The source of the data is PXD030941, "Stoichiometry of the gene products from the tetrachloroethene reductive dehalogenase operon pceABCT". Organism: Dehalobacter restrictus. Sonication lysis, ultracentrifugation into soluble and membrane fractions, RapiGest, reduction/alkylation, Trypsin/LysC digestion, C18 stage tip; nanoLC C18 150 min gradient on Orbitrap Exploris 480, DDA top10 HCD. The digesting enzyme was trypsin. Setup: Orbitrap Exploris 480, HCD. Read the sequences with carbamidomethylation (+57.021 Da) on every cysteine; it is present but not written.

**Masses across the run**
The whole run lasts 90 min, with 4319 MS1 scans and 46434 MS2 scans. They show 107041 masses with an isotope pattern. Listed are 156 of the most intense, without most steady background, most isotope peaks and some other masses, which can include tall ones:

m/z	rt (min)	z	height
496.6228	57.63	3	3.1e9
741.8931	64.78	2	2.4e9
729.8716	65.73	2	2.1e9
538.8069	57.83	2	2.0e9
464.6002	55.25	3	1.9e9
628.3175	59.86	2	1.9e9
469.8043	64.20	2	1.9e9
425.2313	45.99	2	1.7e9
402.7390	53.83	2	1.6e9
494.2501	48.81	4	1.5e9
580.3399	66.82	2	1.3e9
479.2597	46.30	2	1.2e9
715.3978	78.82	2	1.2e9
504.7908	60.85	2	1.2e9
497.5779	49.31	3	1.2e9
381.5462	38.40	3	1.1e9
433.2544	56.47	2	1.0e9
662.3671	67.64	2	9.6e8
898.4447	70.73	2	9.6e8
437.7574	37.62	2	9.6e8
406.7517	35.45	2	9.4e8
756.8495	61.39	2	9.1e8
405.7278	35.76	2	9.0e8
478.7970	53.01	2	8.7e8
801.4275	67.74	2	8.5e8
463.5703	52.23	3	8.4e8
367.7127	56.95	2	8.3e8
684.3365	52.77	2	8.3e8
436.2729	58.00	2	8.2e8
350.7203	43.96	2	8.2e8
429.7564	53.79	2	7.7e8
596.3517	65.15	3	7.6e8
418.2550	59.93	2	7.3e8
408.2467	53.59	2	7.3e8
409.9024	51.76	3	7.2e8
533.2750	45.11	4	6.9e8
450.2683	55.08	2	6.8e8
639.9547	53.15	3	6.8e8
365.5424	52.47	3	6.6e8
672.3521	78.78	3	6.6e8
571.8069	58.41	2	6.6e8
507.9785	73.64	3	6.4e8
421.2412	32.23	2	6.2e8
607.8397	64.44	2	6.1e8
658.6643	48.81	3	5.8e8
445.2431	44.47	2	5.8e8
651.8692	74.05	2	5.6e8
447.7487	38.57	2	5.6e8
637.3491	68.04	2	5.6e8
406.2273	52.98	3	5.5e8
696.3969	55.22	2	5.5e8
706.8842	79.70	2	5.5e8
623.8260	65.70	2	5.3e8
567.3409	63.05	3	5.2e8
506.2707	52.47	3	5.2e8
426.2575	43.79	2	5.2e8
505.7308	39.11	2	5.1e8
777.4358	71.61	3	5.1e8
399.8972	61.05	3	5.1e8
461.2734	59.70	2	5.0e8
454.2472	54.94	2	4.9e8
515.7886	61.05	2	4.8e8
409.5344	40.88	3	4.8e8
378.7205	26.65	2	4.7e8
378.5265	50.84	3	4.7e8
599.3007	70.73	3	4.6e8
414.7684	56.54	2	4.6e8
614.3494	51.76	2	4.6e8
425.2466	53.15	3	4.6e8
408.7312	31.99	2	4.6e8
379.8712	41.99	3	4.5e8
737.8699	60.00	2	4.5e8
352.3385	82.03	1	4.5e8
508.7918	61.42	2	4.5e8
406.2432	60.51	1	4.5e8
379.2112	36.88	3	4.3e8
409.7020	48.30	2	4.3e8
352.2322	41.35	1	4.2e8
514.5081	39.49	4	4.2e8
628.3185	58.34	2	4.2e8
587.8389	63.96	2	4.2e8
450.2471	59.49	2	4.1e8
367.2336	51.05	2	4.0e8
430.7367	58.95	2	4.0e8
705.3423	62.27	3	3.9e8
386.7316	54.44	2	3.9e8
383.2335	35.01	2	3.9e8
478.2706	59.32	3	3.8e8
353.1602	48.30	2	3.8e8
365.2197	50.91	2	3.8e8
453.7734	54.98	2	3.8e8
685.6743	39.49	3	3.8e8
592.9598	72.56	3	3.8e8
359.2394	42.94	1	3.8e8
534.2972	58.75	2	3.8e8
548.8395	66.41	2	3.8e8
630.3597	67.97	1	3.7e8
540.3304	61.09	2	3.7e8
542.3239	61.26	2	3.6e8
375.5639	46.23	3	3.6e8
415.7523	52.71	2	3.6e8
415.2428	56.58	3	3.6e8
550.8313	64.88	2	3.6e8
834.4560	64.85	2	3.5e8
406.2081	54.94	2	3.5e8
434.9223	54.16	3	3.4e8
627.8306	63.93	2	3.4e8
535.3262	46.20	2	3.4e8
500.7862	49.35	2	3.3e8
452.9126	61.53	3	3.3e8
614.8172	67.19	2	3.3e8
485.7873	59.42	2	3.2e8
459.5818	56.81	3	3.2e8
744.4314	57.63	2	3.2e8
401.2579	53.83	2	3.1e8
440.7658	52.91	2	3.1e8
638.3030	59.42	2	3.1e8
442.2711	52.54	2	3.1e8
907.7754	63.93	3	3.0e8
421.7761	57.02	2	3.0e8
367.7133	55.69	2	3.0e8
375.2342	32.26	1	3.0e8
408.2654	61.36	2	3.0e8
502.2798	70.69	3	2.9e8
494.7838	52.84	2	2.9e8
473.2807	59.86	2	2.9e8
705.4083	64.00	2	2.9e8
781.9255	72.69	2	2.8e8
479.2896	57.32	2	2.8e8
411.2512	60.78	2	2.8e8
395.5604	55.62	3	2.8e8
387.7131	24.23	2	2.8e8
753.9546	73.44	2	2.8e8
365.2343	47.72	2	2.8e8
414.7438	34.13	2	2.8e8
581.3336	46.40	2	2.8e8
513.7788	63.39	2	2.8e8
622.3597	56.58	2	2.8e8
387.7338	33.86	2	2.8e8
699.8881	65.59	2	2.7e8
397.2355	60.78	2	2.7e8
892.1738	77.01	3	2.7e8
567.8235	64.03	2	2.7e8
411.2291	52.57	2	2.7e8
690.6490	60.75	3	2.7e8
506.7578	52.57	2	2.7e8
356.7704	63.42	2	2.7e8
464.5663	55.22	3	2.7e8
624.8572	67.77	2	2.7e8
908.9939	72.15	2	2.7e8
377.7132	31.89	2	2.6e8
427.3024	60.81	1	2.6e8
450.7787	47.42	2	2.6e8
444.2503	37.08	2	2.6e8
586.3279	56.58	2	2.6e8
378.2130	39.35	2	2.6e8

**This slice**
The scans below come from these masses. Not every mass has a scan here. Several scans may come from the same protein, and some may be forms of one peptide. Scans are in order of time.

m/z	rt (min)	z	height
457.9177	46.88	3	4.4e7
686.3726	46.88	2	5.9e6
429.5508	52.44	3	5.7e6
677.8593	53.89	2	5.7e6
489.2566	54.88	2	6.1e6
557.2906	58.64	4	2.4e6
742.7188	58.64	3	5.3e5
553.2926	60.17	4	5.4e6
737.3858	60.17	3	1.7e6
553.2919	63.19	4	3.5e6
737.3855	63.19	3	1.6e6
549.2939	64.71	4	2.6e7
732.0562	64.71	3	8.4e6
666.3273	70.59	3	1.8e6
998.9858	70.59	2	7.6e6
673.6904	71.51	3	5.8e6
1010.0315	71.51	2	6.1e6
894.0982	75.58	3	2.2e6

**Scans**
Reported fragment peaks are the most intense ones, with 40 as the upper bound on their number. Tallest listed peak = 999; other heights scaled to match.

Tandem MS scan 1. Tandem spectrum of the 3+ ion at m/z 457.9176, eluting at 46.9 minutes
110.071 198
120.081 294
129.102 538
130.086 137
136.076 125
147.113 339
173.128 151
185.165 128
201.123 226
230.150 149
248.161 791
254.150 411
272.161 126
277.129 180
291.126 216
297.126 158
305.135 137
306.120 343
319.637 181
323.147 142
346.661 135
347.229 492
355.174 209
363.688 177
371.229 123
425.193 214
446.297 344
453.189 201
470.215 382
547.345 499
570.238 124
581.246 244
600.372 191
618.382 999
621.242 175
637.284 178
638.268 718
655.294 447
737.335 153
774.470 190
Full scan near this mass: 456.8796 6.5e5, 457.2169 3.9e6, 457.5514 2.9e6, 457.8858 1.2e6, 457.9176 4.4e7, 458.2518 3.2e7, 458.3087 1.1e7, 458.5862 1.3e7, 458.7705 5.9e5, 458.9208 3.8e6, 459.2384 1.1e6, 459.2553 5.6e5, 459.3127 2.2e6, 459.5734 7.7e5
Assignment: QGHFQGVATVVTK
Assignment confidence: very strong, 99%
Source protein: Pantothenate synthetase (panC, A0A857DFI1)
Ion assignments: y1+ = 147.113 | y2+ = 248.161 | y3+ = 347.229 | y4+ = 446.297 | y5+ = 547.345 | y6+ = 618.382 | y8+ = 774.470 | b3+ = 323.147 | b4+ = 470.215 | b6+ = 655.294 | y1-H2O+ = 129.102 | y1-NH3+ = 130.086 | y2-H2O+ = 230.150 | y6-H2O+ = 600.372 | b3-H2O+ = 305.135 | b3-NH3+ = 306.120 | b4-NH3+ = 453.189 | b5-NH3+ = 581.246 | b5-NH3++ = 291.126 | b6-H2O+ = 637.284 | b6-NH3+ = 638.268 | b6-NH3++ = 319.637 | b7-NH3+ = 737.335 | int TV-CO = 173.128 | int TV = 201.123 | int VAT-H2O = 254.150 | int VAT = 272.161 | int VATV = 371.229 | H immonium = 110.071 | F immonium = 120.081

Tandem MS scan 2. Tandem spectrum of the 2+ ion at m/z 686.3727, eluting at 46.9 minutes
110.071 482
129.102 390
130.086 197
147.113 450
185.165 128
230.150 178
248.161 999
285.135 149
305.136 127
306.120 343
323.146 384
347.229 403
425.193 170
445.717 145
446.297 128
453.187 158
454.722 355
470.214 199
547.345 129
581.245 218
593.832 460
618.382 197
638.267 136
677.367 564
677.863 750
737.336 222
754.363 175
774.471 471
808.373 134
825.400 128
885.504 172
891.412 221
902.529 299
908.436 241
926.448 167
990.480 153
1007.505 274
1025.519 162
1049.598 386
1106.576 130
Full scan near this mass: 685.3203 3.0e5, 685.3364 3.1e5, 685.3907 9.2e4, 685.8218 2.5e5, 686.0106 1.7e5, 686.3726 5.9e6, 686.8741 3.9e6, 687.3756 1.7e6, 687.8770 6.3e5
The same neutral mass as scan 1, at another charge and at about the same time. Recurring here: scan 1's b4+, y1+, y2+, y3+, y4+, y5+, y6+ and y8+.
Assignment: QGHFQGVATVVTK
Assignment confidence: very strong, 99%
Source protein: Pantothenate synthetase (panC, A0A857DFI1)
Ion assignments: y1+ = 147.113 | y2+ = 248.161 | y3+ = 347.229 | y4+ = 446.297 | y5+ = 547.345 | y6+ = 618.382 | y8+ = 774.471 | y9+ = 902.529 | y10+ = 1049.598 | y11++ = 593.832 | b3+ = 323.146 | b4+ = 470.214 | b7+ = 754.363 | b8+ = 825.400 | b9+ = 926.448 | b10+ = 1025.519 | y1-H2O+ = 129.102 | y1-NH3+ = 130.086 | y2-H2O+ = 230.150 | y9-NH3+ = 885.504 | b3-H2O+ = 305.136 | b3-NH3+ = 306.120 | b4-NH3+ = 453.187 | b5-NH3+ = 581.245 | b6-NH3+ = 638.267 | b7-NH3+ = 737.336 | b8-NH3+ = 808.373 | b9-H2O+ = 908.436 | b9-H2O++ = 454.722 | b10-H2O+ = 1007.505 | b11-H2O+ = 1106.576 | p-H2O++ = 677.367 | p-NH3++ = 677.863 | int HF = 285.135 | H immonium = 110.071

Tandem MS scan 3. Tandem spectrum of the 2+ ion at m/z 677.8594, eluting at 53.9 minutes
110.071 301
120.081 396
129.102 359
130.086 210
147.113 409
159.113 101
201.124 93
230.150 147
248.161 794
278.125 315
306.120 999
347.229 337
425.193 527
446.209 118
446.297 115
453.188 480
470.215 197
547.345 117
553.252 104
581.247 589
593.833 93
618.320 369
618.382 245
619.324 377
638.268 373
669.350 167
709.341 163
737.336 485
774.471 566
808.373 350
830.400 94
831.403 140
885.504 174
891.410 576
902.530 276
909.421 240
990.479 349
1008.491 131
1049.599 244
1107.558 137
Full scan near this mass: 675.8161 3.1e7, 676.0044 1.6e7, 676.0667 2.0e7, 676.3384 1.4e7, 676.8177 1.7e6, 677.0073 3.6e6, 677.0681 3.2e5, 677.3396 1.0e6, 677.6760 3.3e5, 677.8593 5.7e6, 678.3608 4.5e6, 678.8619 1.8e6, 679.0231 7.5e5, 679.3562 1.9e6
Relative to scan 2, this peptide measures about 17.03 Da lighter. The peaks in common include scan 2's y3+, y4+, y5+, y6+, y8+, y9+, y10+ and y11++. Shifted by that mass: that scan's b3+ to 306.120, b4+ to 453.188, b7+ to 737.336, b8+ to 808.373, b9+ to 909.421.
Assignment: [Gln->pyro-Glu]-QGHFQGVATVVTK
Assignment confidence: very strong, 99%
Source protein: Pantothenate synthetase (panC, A0A857DFI1)
Ion assignments: y1+ = 147.113 | y2+ = 248.161 | y3+ = 347.229 | y4+ = 446.297 | y5+ = 547.345 | y6+ = 618.382 | y8+ = 774.471 | y9+ = 902.530 | y10+ = 1049.599 | y11++ = 593.833 | b3+ = 306.120 | b4+ = 453.188 | b5+ = 581.247 | b6+ = 638.268 | b7+ = 737.336 | b8+ = 808.373 | b9+ = 909.421 | b10+ = 1008.491 | b11+ = 1107.558 | y1-H2O+ = 129.102 | y1-NH3+ = 130.086 | y2-H2O+ = 230.150 | y9-NH3+ = 885.504 | b9-H2O+ = 891.410 | b9-H2O++ = 446.209 | b10-H2O+ = 990.479 | a3+ = 278.125 | a4+ = 425.193 | a5+ = 553.252 | a7+ = 709.341 | p-NH3++ = 669.350 | int TV = 201.124 | int GHFQ = 470.215 | H immonium = 110.071 | F immonium = 120.081

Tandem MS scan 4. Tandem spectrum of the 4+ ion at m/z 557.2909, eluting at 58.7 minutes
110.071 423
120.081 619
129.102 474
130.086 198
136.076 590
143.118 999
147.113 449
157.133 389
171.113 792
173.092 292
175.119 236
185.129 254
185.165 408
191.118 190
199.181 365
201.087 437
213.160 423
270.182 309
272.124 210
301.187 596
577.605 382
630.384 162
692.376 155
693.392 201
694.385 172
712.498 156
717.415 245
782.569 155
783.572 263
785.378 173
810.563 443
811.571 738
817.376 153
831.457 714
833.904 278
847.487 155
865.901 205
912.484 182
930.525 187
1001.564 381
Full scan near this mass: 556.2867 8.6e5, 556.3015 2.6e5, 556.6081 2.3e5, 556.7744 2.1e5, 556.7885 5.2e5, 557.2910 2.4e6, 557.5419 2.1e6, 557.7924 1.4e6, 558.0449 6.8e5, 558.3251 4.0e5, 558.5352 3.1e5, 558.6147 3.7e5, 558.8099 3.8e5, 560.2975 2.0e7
Assignment: AVVLIPTM[Oxidation]GFLHEGHQSM[Oxidation]VK
Assignment confidence: strong, 90%
Source protein: Pantothenate synthetase (panC, A0A857DFI1)
Ion assignments: y1+ = 147.113 | y14++ = 817.376 | y15++ = 865.901 | y15+++ = 577.605 | b2+ = 171.113 | b3+ = 270.182 | y1-H2O+ = 129.102 | y1-NH3+ = 130.086 | y14-CH4SO++ = 785.378 | y15-CH4SO++ = 833.904 | a2+ = 143.118 | H immonium = 110.071 | F immonium = 120.081

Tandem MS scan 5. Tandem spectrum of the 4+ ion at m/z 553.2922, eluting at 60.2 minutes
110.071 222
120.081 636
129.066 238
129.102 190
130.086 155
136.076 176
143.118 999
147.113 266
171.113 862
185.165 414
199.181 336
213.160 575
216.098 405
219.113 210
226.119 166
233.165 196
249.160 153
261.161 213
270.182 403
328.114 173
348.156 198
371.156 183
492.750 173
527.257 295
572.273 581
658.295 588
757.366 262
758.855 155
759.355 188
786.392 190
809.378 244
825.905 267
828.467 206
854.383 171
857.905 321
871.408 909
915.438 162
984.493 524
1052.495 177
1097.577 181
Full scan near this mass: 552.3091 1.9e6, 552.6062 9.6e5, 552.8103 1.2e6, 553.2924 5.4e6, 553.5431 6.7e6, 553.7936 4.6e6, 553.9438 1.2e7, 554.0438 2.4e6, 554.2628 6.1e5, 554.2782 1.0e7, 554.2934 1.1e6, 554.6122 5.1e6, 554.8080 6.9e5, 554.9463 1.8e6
Compared with scan 4, the neutral mass is about 15.99 Da lighter. Recurring here: scan 4's b2+, b3+ and y1+. Shifted by that mass, divided by the ion's charge: scan 4's y14++ to 809.378, y15++ to 857.905, y15+++ to 572.273.
Assignment: AVVLIPTM[Oxidation]GFLHEGHQSMVK
Assignment confidence: strong, 90%
Source protein: Pantothenate synthetase (panC, A0A857DFI1)
Ion assignments: y1+ = 147.113 | y7+ = 786.392 | y8+ = 915.438 | y9+ = 1052.495 | y13++ = 758.855 | y14++ = 809.378 | y15++ = 857.905 | y15+++ = 572.273 | b2+ = 171.113 | b3+ = 270.182 | y1-H2O+ = 129.102 | y1-NH3+ = 130.086 | y15-CH4SO++ = 825.905 | a2+ = 143.118 | int VL-CO = 185.165 | int VL = 213.160 | int FL-CO = 233.165 | int FL = 261.161 | H immonium = 110.071 | F immonium = 120.081 | y13++ M+1 = 759.355
Likely co-fragmented peptide: TNEAFLINVMNHEK, charge 3, m/z 553.94; its peaks: b2+ = 216.098 | y4+ = 527.257 | y5+ = 658.295 | y6+ = 757.366 | y7+ = 871.408 | y8+ = 984.493 | y9+ = 1097.577

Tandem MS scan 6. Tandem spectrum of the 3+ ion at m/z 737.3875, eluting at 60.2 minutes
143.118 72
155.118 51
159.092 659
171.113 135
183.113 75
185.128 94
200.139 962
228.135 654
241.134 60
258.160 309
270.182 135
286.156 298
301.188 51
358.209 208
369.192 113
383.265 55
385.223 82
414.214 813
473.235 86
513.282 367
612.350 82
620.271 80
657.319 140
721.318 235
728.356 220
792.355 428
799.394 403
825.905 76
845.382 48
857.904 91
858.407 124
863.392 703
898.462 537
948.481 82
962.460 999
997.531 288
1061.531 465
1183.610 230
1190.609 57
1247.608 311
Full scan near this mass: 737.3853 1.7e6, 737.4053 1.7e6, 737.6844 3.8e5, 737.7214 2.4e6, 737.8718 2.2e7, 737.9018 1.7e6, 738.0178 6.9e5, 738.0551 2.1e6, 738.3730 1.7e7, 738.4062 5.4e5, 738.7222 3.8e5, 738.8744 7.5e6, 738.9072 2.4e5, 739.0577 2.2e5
Assignment: AVVLIPTMGFLHEGHQSM[Oxidation]VK
Assignment confidence: very weak, 35%
Alternative assignments: AVVLIPTM[Oxidation]GFLHEGHQSMVK - very weak, 20%; something unlisted - weak, 45%
Too few site-determining ions to place the modification firmly.
Source protein: Pantothenate synthetase (panC, A0A857DFI1), if the peptide is right
Ion assignments (top candidate): y15++ = 857.904 | b2+ = 171.113 | b3+ = 270.182 | b4+ = 383.265 | y15-CH4SO++ = 825.905 | y17-NH3++ = 962.460 | y19-NH3++ = 1061.531 | a2+ = 143.118 | y15++ M+1 = 858.407

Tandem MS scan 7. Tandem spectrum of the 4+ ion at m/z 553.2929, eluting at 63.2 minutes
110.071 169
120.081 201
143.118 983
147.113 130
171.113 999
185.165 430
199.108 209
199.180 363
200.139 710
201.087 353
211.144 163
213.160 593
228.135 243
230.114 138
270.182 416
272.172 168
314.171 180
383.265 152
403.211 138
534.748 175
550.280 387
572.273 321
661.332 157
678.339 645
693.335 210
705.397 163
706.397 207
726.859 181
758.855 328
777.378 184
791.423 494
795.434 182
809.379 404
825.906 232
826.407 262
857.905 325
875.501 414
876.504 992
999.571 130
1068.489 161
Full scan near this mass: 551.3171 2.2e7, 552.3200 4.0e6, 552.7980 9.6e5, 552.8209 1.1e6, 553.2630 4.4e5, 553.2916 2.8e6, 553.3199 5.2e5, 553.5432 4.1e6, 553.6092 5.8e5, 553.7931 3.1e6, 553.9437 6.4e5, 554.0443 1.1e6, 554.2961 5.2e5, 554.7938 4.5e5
The same precursor as scan 5, but 3 min later. A modification may sit on another residue here, which would move the fragments between the two sites. The peaks in common include scan 5's b2+, b3+, y1+, y13++, y14++, y15++ and y15+++.
Assignment: AVVLIPTMGFLHEGHQSM[Oxidation]VK
Assignment confidence: strong, 90%
Source protein: Pantothenate synthetase (panC, A0A857DFI1)
Ion assignments: y1+ = 147.113 | y9+ = 1068.489 | y9++ = 534.748 | y12++ = 693.335 | y13++ = 758.855 | y14++ = 809.379 | y15++ = 857.905 | y15+++ = 572.273 | b2+ = 171.113 | b3+ = 270.182 | b4+ = 383.265 | y12-CH4SO++ = 661.332 | y13-CH4SO++ = 726.859 | y14-CH4SO++ = 777.378 | y15-CH4SO++ = 825.906 | a2+ = 143.118 | H immonium = 110.071 | F immonium = 120.081 | y15-CH4SO++ M+1 = 826.407

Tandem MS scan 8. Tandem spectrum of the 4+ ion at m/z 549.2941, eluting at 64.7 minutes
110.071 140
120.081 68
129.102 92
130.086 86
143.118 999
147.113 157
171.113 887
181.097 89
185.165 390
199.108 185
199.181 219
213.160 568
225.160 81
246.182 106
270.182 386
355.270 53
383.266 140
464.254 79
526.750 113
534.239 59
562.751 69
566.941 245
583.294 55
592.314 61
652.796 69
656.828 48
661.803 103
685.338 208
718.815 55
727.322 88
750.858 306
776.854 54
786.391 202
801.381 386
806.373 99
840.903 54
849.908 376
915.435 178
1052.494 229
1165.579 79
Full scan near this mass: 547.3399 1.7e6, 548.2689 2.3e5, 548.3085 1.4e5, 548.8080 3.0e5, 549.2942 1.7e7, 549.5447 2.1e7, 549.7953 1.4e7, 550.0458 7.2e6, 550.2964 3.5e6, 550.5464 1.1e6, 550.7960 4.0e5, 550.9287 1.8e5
Compared with scan 5, the neutral mass is about 15.99 Da lighter. Shared peaks include scan 5's b2+, b3+, y1+, y7+, y8+ and y9+. Moved by the same mass, divided by the ion's charge: that scan's y13++ to 750.858, y14++ to 801.381, y15++ to 849.908, y15+++ to 566.941.
Assignment: AVVLIPTMGFLHEGHQSMVK
Assignment confidence: very strong, 99%
Source protein: Pantothenate synthetase (panC, A0A857DFI1)
Ion assignments: y1+ = 147.113 | y2+ = 246.182 | y4+ = 464.254 | y5+ = 592.314 | y7+ = 786.391 | y8+ = 915.435 | y9+ = 1052.494 | y9++ = 526.750 | y10+ = 1165.579 | y10++ = 583.294 | y11++ = 656.828 | y12++ = 685.338 | y13++ = 750.858 | y14++ = 801.381 | y15++ = 849.908 | y15+++ = 566.941 | b2+ = 171.113 | b3+ = 270.182 | b4+ = 383.266 | y1-H2O+ = 129.102 | y1-NH3+ = 130.086 | y15-H2O++ = 840.903 | a2+ = 143.118 | a4+ = 355.270 | int PT-H2O = 181.097 | int VL-CO = 185.165 | int PT = 199.108 | int VL = 213.160 | int PTMGF = 534.239 | H immonium = 110.071 | F immonium = 120.081

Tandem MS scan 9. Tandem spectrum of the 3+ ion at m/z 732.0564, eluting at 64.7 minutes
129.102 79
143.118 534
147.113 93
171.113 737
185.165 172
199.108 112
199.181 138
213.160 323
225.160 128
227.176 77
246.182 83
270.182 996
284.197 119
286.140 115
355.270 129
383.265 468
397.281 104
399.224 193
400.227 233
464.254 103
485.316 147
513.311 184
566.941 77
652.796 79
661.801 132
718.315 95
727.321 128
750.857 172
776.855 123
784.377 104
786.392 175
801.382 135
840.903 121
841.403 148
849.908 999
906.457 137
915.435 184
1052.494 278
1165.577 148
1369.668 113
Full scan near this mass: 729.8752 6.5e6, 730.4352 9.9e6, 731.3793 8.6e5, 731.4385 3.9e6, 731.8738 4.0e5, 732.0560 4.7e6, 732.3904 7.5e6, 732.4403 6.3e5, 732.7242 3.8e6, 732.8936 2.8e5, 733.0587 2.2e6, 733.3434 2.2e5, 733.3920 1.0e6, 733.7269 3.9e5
The same neutral mass as scan 8, at another charge and at about the same time. Shared peaks include that scan's y4+, y7+, y8+, y9+, y10+, y13++, y14++ and y15++.
Assignment: AVVLIPTMGFLHEGHQSMVK
Assignment confidence: very strong, 99%
Source protein: Pantothenate synthetase (panC, A0A857DFI1)
Ion assignments: y1+ = 147.113 | y2+ = 246.182 | y4+ = 464.254 | y7+ = 786.392 | y8+ = 915.435 | y9+ = 1052.494 | y10+ = 1165.577 | y12+ = 1369.668 | y13++ = 750.857 | y14++ = 801.382 | y15++ = 849.908 | y16++ = 906.457 | b2+ = 171.113 | b3+ = 270.182 | b4+ = 383.265 | y1-H2O+ = 129.102 | y15-H2O++ = 840.903 | a2+ = 143.118 | a4+ = 355.270 | int VL-CO = 185.165 | int PT = 199.108 | int LI-CO = 199.181 | int VL = 213.160 | int LI = 227.176 | y15-H2O++ M+1 = 841.403

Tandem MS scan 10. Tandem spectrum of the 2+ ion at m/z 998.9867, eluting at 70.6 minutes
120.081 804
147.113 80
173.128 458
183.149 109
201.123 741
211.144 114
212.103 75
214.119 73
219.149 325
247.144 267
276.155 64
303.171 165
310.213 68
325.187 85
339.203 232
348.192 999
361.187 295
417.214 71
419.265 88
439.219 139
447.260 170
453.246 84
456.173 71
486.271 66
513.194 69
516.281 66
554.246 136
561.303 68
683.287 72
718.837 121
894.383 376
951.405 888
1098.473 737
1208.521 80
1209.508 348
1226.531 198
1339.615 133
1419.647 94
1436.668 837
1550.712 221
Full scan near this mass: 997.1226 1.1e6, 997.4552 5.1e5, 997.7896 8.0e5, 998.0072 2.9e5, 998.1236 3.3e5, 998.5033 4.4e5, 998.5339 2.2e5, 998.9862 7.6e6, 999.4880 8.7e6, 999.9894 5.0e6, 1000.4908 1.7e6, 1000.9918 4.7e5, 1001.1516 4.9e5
Assignment: SIFVNPLQFGPNEDYEK
Assignment confidence: very strong, 99%
Source protein: Pantothenate synthetase (panC, A0A857DFI1)
Ion assignments: y1+ = 147.113 | y2+ = 276.155 | y3+ = 439.219 | y4+ = 554.246 | y5+ = 683.287 | y7+ = 894.383 | y8+ = 951.405 | y9+ = 1098.473 | y10+ = 1226.531 | y11+ = 1339.615 | y12+ = 1436.668 | y12++ = 718.837 | y13+ = 1550.712 | b2+ = 201.123 | b3+ = 348.192 | b4+ = 447.260 | b5+ = 561.303 | y10-H2O+ = 1208.521 | y10-NH3+ = 1209.508 | y12-NH3+ = 1419.647 | a2+ = 173.128 | a4+ = 419.265 | int PL-CO = 183.149 | int PL = 211.144 | int NP = 212.103 | int VN = 214.119 | int FV-CO = 219.149 | int FV = 247.144 | int NPL = 325.187 | int PLQ = 339.203 | int FVN = 361.187 | int NPLQ = 453.246 | int PNED = 456.173 | int PLQF = 486.271 | F immonium = 120.081

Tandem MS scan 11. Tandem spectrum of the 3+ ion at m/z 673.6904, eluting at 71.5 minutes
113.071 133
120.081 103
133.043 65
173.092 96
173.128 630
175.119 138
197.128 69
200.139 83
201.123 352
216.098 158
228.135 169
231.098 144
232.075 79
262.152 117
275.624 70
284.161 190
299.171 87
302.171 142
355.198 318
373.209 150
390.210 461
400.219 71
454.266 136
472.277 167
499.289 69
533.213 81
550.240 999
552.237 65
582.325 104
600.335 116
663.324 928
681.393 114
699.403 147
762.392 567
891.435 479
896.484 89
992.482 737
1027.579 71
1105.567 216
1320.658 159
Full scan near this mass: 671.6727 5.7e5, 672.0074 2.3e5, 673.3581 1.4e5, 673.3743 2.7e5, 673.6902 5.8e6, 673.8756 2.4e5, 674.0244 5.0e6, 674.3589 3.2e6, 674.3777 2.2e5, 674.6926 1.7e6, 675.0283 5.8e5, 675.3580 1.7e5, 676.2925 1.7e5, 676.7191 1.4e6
Assignment: SLTAVQVSQITEVLCGASR
Assignment confidence: very strong, 99%
Source protein: Pantothenate synthetase (panC, A0A857DFI1)
Ion assignments: y1+ = 175.119 | y2+ = 262.152 | y4+ = 390.210 | y5+ = 550.240 | y5++ = 275.624 | y6+ = 663.324 | y7+ = 762.392 | y8+ = 891.435 | y9+ = 992.482 | y10+ = 1105.567 | y12+ = 1320.658 | b2+ = 201.123 | b3+ = 302.171 | b4+ = 373.209 | b5+ = 472.277 | b6+ = 600.335 | b7+ = 699.403 | b10+ = 1027.579 | y5-NH3+ = 533.213 | b3-H2O+ = 284.161 | b4-H2O+ = 355.198 | b5-H2O+ = 454.266 | b6-H2O+ = 582.325 | b7-H2O+ = 681.393 | b9-H2O+ = 896.484 | a2+ = 173.128 | int TA = 173.092 | int VQ-CO = 200.139 | int SQ = 216.098 | int VQ = 228.135 | int TE = 231.098 | int AVQ = 299.171 | int TAVQ = 400.219 | C(cam) immonium = 133.043

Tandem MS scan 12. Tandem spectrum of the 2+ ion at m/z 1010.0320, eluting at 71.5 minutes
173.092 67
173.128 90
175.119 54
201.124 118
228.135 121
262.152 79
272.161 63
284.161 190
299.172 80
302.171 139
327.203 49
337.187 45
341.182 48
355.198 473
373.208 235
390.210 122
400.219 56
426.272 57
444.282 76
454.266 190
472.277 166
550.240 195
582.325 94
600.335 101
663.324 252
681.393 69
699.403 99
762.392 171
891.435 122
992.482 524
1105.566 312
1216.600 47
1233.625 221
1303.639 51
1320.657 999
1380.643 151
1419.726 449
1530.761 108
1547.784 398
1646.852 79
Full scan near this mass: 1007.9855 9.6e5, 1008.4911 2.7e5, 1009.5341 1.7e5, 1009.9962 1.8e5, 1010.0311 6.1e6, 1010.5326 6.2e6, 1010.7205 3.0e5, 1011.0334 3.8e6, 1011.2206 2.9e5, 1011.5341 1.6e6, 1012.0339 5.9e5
Same neutral mass as scan 11, in a different charge state and at about the same time. The peaks in common include that scan's y4+, y5+, y6+, y7+, y8+, y9+, y10+ and y12+.
Assignment: SLTAVQVSQITEVLCGASR
Assignment confidence: very strong, 99%
Source protein: Pantothenate synthetase (panC, A0A857DFI1)
Ion assignments: y1+ = 175.119 | y2+ = 262.152 | y4+ = 390.210 | y5+ = 550.240 | y6+ = 663.324 | y7+ = 762.392 | y8+ = 891.435 | y9+ = 992.482 | y10+ = 1105.566 | y11+ = 1233.625 | y12+ = 1320.657 | y13+ = 1419.726 | y14+ = 1547.784 | y15+ = 1646.852 | b2+ = 201.124 | b3+ = 302.171 | b4+ = 373.208 | b5+ = 472.277 | b6+ = 600.335 | b7+ = 699.403 | y11-NH3+ = 1216.600 | y12-NH3+ = 1303.639 | y14-NH3+ = 1530.761 | b3-H2O+ = 284.161 | b4-H2O+ = 355.198 | b5-H2O+ = 454.266 | b6-H2O+ = 582.325 | b7-H2O+ = 681.393 | a2+ = 173.128 | a5+ = 444.282 | int TA = 173.092 | int VQ = 228.135 | int TAV = 272.161 | int AVQ = 299.172 | int VQV = 327.203 | int TAVQ = 400.219

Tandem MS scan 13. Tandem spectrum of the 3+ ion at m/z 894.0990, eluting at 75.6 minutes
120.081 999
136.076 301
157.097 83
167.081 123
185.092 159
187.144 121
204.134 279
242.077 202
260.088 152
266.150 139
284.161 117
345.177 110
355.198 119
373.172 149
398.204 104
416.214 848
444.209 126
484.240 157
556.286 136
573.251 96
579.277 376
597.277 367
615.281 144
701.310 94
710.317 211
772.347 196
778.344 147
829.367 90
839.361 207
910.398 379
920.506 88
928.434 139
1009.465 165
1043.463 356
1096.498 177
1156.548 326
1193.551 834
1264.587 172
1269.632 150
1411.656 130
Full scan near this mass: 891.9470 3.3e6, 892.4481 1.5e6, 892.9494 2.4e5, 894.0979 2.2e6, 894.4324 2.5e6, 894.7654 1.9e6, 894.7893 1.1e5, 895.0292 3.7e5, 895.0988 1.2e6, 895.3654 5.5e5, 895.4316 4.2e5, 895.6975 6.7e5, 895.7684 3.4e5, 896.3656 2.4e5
Assignment: DSGLAEQAGVDLLFAPSVAEMYPDGK
Assignment confidence: very strong, 99%
Source protein: Pantothenate synthetase (panC, A0A857DFI1)
Ion assignments: y2+ = 204.134 | y4+ = 416.214 | y5+ = 579.277 | y6+ = 710.317 | y7+ = 839.361 | y8+ = 910.398 | y9+ = 1009.465 | y10+ = 1096.498 | y11+ = 1193.551 | y11++ = 597.277 | y12+ = 1264.587 | y13+ = 1411.656 | b3+ = 260.088 | b4+ = 373.172 | b5+ = 444.209 | b6+ = 573.251 | b7+ = 701.310 | b8+ = 772.347 | b9+ = 829.367 | b10+ = 928.434 | b11+ = 1043.463 | b12+ = 1156.548 | b13+ = 1269.632 | y4-H2O+ = 398.204 | b3-H2O+ = 242.077 | a4+ = 345.177 | int GV = 157.097 | int PS-H2O = 167.081 | int PS = 185.092 | int PSV-H2O = 266.150 | int PSV = 284.161 | int APSV = 355.198 | int PSVAE = 484.240 | int PSVAEM = 615.281 | F immonium = 120.081 | Y immonium = 136.076

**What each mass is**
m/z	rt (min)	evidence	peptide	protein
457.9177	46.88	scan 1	QGHFQGVATVVTK	panC
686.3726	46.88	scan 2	QGHFQGVATVVTK	panC
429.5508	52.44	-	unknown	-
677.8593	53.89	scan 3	[Gln->pyro-Glu]-QGHFQGVATVVTK	panC
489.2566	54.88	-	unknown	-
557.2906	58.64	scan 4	AVVLIPTM[Oxidation]GFLHEGHQSM[Oxidation]VK	panC
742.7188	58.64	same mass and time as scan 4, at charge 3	AVVLIPTM[Oxidation]GFLHEGHQSM[Oxidation]VK	panC
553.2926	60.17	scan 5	AVVLIPTM[Oxidation]GFLHEGHQSMVK	panC
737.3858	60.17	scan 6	AVVLIPTMGFLHEGHQSM[Oxidation]VK (only a guess)	panC, if the peptide is right
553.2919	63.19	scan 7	AVVLIPTMGFLHEGHQSM[Oxidation]VK	panC
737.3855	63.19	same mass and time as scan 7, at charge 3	AVVLIPTMGFLHEGHQSM[Oxidation]VK	panC
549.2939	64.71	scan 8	AVVLIPTMGFLHEGHQSMVK	panC
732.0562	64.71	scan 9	AVVLIPTMGFLHEGHQSMVK	panC
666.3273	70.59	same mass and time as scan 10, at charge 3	SIFVNPLQFGPNEDYEK	panC
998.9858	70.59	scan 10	SIFVNPLQFGPNEDYEK	panC
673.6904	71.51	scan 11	SLTAVQVSQITEVLCGASR	panC
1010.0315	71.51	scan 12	SLTAVQVSQITEVLCGASR	panC
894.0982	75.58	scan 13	DSGLAEQAGVDLLFAPSVAEMYPDGK	panC

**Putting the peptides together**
- Scans 1, 2, 3, 4, 5, 7, 8, 9, 10, 11, 12 and 13: 5 peptides of Pantothenate synthetase (panC, A0A857DFI1). These scans cover residues 23-42, 59-75 and 83-140 of its 287 residues. Scan 6 may belong here too.